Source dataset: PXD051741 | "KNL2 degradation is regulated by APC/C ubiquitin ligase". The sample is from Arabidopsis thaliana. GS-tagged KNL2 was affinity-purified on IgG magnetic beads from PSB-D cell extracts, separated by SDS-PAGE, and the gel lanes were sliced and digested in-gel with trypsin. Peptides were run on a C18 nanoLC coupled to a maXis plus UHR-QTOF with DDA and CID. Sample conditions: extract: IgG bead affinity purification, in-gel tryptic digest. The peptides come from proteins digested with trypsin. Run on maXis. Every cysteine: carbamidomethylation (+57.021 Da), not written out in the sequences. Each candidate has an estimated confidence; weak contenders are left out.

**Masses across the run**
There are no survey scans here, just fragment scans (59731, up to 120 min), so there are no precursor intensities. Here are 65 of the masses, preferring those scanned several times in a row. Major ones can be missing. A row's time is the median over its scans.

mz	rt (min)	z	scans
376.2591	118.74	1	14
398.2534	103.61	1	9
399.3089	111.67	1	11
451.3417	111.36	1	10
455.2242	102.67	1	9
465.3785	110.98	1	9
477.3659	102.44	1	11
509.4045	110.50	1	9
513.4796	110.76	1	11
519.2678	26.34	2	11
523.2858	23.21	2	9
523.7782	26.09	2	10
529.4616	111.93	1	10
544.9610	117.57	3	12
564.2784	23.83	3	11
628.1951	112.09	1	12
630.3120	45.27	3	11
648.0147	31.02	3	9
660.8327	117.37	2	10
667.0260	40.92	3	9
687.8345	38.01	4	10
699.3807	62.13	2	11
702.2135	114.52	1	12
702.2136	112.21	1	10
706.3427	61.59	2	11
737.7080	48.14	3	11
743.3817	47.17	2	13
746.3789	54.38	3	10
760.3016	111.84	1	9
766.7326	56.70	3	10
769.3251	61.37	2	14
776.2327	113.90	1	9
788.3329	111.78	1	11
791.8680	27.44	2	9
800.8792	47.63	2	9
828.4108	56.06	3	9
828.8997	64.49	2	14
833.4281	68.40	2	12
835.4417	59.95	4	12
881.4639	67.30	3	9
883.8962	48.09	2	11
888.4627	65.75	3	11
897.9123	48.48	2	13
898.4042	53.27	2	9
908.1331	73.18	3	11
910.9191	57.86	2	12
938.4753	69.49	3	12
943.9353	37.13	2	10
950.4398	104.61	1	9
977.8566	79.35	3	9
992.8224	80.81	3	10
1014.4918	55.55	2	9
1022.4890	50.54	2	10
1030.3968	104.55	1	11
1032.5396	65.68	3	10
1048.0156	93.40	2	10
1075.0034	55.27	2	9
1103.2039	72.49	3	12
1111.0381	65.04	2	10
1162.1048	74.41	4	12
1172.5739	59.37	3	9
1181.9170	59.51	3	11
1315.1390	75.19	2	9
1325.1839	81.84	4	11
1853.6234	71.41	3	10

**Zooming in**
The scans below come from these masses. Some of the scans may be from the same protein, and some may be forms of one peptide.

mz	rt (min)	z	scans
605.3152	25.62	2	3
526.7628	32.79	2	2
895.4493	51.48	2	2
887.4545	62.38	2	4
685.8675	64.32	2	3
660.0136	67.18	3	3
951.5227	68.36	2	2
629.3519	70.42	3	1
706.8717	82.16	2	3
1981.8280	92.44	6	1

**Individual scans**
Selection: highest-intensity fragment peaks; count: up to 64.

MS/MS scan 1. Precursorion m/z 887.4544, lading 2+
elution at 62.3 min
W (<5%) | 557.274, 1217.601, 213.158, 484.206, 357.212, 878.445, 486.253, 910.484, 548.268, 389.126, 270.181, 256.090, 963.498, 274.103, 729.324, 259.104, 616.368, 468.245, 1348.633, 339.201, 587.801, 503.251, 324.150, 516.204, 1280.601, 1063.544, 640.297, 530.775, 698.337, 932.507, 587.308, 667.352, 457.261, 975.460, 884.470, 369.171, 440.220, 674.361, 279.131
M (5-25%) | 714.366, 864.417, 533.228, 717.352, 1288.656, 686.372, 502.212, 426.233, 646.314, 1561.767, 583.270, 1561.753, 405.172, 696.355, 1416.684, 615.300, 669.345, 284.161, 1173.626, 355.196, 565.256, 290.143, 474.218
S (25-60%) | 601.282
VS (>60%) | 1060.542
Fragment annotation:
213.158	b2
256.090	internal-GSE-H2O
270.181	b3
274.103	internal-GSE
290.143	y2
339.201	b4-H2O
357.212	b4
389.126	internal-GSED
405.172	y3
468.245	b5-H2O
486.253	b5
516.204	y4-NH3
530.775	y9^2+
533.228	y4
583.270	b6-H2O
587.308	y10^2+
601.282	b6
646.314	y5
686.372	a7
696.355	b7-H2O
714.366	b7
717.352	y6
864.417	y7
878.445	precursor-H2O^2+
910.484	b9
963.498	y8
1060.542	y9
1173.626	y10
1288.656	y11
1561.753	y14
Possible peptides: {"VLGSEDLPVFALQDDR": "very high, 99%"}
Source protein: Flowering locus K homology domain (FLK, Q9SR13)

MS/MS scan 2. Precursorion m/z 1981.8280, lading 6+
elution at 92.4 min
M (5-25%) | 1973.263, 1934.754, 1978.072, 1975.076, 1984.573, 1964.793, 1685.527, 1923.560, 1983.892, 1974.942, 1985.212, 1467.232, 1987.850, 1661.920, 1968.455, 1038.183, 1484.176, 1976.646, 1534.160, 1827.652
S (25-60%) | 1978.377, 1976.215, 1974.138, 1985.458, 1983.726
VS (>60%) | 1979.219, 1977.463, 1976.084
Fragment annotation: no ion series assigned
Possible peptides: no confident match

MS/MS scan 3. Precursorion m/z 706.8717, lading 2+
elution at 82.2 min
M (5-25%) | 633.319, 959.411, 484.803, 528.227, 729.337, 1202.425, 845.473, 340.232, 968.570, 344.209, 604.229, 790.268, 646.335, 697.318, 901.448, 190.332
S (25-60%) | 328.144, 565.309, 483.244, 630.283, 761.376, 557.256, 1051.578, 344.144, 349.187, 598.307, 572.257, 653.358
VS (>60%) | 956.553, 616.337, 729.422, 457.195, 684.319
Fragment annotation:
328.144	b3
457.195	b4
616.337	y6
684.319	b6
729.422	y7
956.553	y9
Possible peptides: {"[Acetyl]-GDLENLLLEAAGR": "high, 90%"}
Source protein: Protein RTF1 homolog (VIP5, Q9C950)

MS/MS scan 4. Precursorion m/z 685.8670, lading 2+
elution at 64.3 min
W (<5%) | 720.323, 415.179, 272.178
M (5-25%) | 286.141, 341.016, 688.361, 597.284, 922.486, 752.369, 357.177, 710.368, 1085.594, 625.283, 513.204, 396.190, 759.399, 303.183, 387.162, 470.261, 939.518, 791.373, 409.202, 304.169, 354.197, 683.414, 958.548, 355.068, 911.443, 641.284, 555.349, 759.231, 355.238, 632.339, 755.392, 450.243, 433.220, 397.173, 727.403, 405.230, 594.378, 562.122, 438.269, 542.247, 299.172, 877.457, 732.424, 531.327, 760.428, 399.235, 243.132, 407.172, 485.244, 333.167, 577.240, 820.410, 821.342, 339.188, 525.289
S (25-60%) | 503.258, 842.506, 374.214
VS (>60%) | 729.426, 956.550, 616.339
Relative to scan 3, this peptide measures about 42.01 Da lighter. Recurring here: that scan's y6, y7 and y9. Shifted by that mass: scan 3's b3 to 286.141, b4 to 415.179.
Fragment annotation:
243.132	internal-LE
286.141	b3
357.177	internal-LEN
374.214	y4
397.173	b4-H2O
415.179	b4
470.261	y9-NH3^2+
485.244	y5-H2O
503.258	y5
616.339	y6
625.283	b6-NH3
729.426	y7
755.392	b7
842.506	y8
939.518	y9-NH3
956.550	y9
1085.594	y10
Possible peptides: {"GDLENLLLEAAGR": "very high, 99%"}
Source protein: Protein RTF1 homolog (VIP5, Q9C950)

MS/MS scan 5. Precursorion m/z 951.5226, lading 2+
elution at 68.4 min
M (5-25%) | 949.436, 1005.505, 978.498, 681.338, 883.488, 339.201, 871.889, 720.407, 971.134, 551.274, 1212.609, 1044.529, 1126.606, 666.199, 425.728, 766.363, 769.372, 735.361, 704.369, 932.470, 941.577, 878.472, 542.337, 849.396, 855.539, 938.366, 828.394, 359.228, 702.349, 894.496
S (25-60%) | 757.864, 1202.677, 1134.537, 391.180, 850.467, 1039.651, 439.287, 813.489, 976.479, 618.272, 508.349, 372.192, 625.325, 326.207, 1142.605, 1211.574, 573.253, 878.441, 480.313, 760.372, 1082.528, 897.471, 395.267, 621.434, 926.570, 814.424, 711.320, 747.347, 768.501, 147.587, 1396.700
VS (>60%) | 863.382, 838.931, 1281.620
Fragment annotation:
395.267	internal-LPLA
508.349	b5
542.337	internal-PLAIF
621.434	b6
768.501	b7
855.539	b8
863.382	y7
926.570	b9
976.479	y8
1039.651	b10
1134.537	y10
1281.620	y11
Possible peptides: {"LLPLAIFSALPSEQQM[Oxidation]K": "high, 90%"}
Source protein: Pre-mRNA-splicing factor ATP-dependent RNA helicase DEAH10 (RID1, F4IE66)

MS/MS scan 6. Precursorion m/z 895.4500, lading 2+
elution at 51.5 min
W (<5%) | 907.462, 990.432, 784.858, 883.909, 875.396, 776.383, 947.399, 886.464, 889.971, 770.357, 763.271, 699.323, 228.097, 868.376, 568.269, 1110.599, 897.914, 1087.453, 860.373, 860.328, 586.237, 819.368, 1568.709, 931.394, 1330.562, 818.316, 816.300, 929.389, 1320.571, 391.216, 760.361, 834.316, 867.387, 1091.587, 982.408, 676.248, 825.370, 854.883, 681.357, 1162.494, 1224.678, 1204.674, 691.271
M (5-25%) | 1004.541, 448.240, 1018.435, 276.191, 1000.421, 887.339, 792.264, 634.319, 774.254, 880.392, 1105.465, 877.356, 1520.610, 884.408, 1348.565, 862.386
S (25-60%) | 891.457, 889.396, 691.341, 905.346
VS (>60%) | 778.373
Fragment annotation:
586.237	b5
699.323	b6
770.357	b7
907.462	y8
1091.587	y10
1204.674	y11
Possible peptides: {"[Acetyl]-AEEDVIAIPVQPSDHK": "high, 90%"}
Source protein: K Homology domain-containing protein (AN1_LOCUS3396, A0A654EQR5)

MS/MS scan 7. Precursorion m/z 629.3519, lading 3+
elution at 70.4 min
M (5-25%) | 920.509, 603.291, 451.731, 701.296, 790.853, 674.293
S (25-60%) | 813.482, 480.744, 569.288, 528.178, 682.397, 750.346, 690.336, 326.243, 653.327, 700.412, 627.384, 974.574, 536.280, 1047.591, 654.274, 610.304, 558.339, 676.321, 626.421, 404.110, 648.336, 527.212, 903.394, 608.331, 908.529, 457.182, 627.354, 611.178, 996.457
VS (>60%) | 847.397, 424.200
Fragment annotation:
424.200	y7^2+
480.744	y8^2+
701.296	internal-PSEQQM
750.346	y6
847.397	y7
Possible peptides: {"LLPLAIFSALPSEQQMK": "low, 60%", "none of these": "low, 40%"}
Source protein: Pre-mRNA-splicing factor ATP-dependent RNA helicase DEAH10 (RID1, F4IE66), if the peptide is right

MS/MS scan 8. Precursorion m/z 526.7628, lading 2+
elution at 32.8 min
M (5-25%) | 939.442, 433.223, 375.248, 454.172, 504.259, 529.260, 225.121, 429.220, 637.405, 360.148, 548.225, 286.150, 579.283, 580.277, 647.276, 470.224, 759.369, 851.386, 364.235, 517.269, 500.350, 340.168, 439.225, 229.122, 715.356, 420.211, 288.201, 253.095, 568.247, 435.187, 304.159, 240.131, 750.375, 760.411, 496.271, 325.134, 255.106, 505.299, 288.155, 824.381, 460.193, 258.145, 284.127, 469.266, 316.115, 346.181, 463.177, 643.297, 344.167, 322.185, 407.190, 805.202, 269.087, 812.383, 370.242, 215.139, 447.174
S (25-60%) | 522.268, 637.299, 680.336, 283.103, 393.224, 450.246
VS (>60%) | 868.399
Fragment annotation:
286.150	y2-NH3
433.223	y3-NH3
450.246	y3
470.224	y8^2+
579.283	y4
680.336	y5
851.386	y7-NH3
868.399	y7
939.442	y8
Possible peptides: {"LAGMTEFQR": "very high, 99%"}
Source protein: Protein RTF1 homolog (VIP5, Q9C950)

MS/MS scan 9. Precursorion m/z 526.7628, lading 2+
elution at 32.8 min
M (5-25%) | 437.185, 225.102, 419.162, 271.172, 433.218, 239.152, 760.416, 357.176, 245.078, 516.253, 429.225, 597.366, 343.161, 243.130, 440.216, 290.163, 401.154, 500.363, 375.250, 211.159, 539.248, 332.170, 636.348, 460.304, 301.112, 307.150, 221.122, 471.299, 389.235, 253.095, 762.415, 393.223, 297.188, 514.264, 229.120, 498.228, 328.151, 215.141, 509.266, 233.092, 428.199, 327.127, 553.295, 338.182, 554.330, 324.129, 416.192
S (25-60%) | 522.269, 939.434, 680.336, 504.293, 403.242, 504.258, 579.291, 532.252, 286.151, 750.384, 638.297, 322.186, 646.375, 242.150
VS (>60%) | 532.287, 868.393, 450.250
The same precursor as scan 8 and at about the same time. The peaks in common include that scan's y3, y4, y5, y7 and y8.
Fragment annotation:
242.150	b3
286.151	y2-NH3
419.162	internal-GMTE
433.218	y3-NH3
450.250	y3
579.291	y4
680.336	y5
868.393	y7
939.434	y8
Possible peptides: {"LAGMTEFQR": "very high, 99%"}
Source protein: Protein RTF1 homolog (VIP5, Q9C950)

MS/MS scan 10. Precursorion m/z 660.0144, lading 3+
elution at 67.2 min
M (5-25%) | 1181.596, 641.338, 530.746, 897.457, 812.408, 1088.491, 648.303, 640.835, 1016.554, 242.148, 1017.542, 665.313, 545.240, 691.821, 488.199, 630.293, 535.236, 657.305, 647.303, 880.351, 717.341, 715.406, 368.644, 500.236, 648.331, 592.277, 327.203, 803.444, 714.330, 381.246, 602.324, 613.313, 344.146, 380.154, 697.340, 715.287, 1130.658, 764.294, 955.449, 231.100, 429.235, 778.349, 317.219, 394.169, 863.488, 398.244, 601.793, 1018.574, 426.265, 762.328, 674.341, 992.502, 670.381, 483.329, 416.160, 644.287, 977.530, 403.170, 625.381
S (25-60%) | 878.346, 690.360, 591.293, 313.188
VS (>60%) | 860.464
Fragment annotation:
242.148	b3
591.293	y10^2+
602.324	y5
640.835	y11^2+
641.338	y11^2+ isotope
715.406	y6
812.408	y14^2+
897.457	y16^2+
1181.596	y10
Possible peptides: {"ALGIDDIVGFDFIDKPSR": "high, 90%"}
Source protein: Pre-mRNA-splicing factor ATP-dependent RNA helicase DEAH10 (RID1, F4IE66)

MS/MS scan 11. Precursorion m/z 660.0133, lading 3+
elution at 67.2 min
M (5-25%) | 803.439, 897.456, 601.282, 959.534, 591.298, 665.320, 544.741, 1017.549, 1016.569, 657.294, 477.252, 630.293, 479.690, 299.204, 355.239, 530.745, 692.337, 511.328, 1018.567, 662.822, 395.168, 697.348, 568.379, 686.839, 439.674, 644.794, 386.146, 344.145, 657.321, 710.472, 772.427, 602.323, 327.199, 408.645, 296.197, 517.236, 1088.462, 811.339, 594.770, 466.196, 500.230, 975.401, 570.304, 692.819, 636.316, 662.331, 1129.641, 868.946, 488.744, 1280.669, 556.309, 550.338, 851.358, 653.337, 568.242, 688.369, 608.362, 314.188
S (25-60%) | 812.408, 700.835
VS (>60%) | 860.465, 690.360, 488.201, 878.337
The same precursor as scan 10 and at about the same time. Shared peaks include that scan's y5, y10^2+, y14^2+ and y16^2+.
Fragment annotation:
355.239	b4
591.298	y10^2+
602.323	y5
688.369	y12-H2O^2+
812.408	y14^2+
868.946	y15^2+
897.456	y16^2+
1280.669	y11
Possible peptides: {"ALGIDDIVGFDFIDKPSR": "high, 90%"}
Source protein: Pre-mRNA-splicing factor ATP-dependent RNA helicase DEAH10 (RID1, F4IE66)

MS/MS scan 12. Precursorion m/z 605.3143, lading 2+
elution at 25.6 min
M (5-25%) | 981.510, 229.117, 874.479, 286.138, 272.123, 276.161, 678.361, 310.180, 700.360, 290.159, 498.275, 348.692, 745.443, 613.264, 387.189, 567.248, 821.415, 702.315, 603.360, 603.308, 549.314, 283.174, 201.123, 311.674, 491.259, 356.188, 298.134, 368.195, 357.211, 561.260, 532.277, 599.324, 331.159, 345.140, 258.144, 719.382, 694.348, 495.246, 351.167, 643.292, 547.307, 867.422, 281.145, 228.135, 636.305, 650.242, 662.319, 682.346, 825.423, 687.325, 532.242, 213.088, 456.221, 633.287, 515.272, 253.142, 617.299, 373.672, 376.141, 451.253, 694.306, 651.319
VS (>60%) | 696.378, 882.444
Fragment annotation:
201.123	a2
229.117	b2
286.138	internal-VGE
310.180	b3-H2O
348.692	y6^2+
491.259	y9^2+
498.275	y4
532.277	y10-NH3^2+
599.324	y5
678.361	y6-H2O
696.378	y6
825.423	y7
882.444	y8
981.510	y9
Possible peptides: {"EVVGEPTSVHR": "very high, 99%"}
Source protein: Flowering locus K homology domain (FLK, Q9SR13)

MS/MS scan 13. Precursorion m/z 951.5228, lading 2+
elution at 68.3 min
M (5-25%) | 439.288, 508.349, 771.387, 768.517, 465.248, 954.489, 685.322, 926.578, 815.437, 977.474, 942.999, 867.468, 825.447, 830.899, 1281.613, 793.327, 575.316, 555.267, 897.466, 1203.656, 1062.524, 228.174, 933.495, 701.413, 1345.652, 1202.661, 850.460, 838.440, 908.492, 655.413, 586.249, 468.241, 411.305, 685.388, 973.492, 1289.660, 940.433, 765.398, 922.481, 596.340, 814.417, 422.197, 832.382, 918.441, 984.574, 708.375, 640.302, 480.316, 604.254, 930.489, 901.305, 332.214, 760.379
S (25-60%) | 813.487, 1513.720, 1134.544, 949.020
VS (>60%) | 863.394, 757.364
The same precursor as scan 5 and at about the same time. Recurring here: that scan's b5, b9, y7, y10 and y11.
Fragment annotation:
508.349	b5
838.440	y15^2+
863.394	y7
926.578	b9
1134.544	y10
1281.613	y11
Possible peptides: {"LLPLAIFSALPSEQQM[Oxidation]K": "high, 90%"}
Source protein: Pre-mRNA-splicing factor ATP-dependent RNA helicase DEAH10 (RID1, F4IE66)

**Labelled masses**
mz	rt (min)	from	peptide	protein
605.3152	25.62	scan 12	EVVGEPTSVHR	FLK
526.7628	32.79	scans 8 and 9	LAGMTEFQR	VIP5
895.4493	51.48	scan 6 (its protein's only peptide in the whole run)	[Acetyl]-AEEDVIAIPVQPSDHK	K Homology domain-containing protein (A0A654EQR5) (rests on one peptide)
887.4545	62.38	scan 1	VLGSEDLPVFALQDDR	FLK
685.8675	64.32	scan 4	GDLENLLLEAAGR	VIP5
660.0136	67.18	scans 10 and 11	ALGIDDIVGFDFIDKPSR	RID1
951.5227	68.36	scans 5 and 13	LLPLAIFSALPSEQQM[Oxidation]K	RID1
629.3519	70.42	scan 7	LLPLAIFSALPSEQQMK (uncertain)	RID1, if the peptide is right
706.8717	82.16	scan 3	[Acetyl]-GDLENLLLEAAGR	VIP5
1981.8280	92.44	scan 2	not assigned	-

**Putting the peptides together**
- Scans 1 and 12: 2 peptides of Flowering locus K homology domain (FLK, Q9SR13). These scans cover residues 312-327 and 330-340 of its 577 residues.
- Scans 3, 4, 8 and 9: 2 peptides of Protein RTF1 homolog (VIP5, Q9C950). These scans cover residues 2-14 and 113-121 of its 643 residues.
- Scans 5, 10, 11 and 13: 2 peptides of Pre-mRNA-splicing factor ATP-dependent RNA helicase DEAH10 (RID1, F4IE66). These scans cover residues 325-341 and 451-468 of its 717 residues. Scan 7 may belong here too.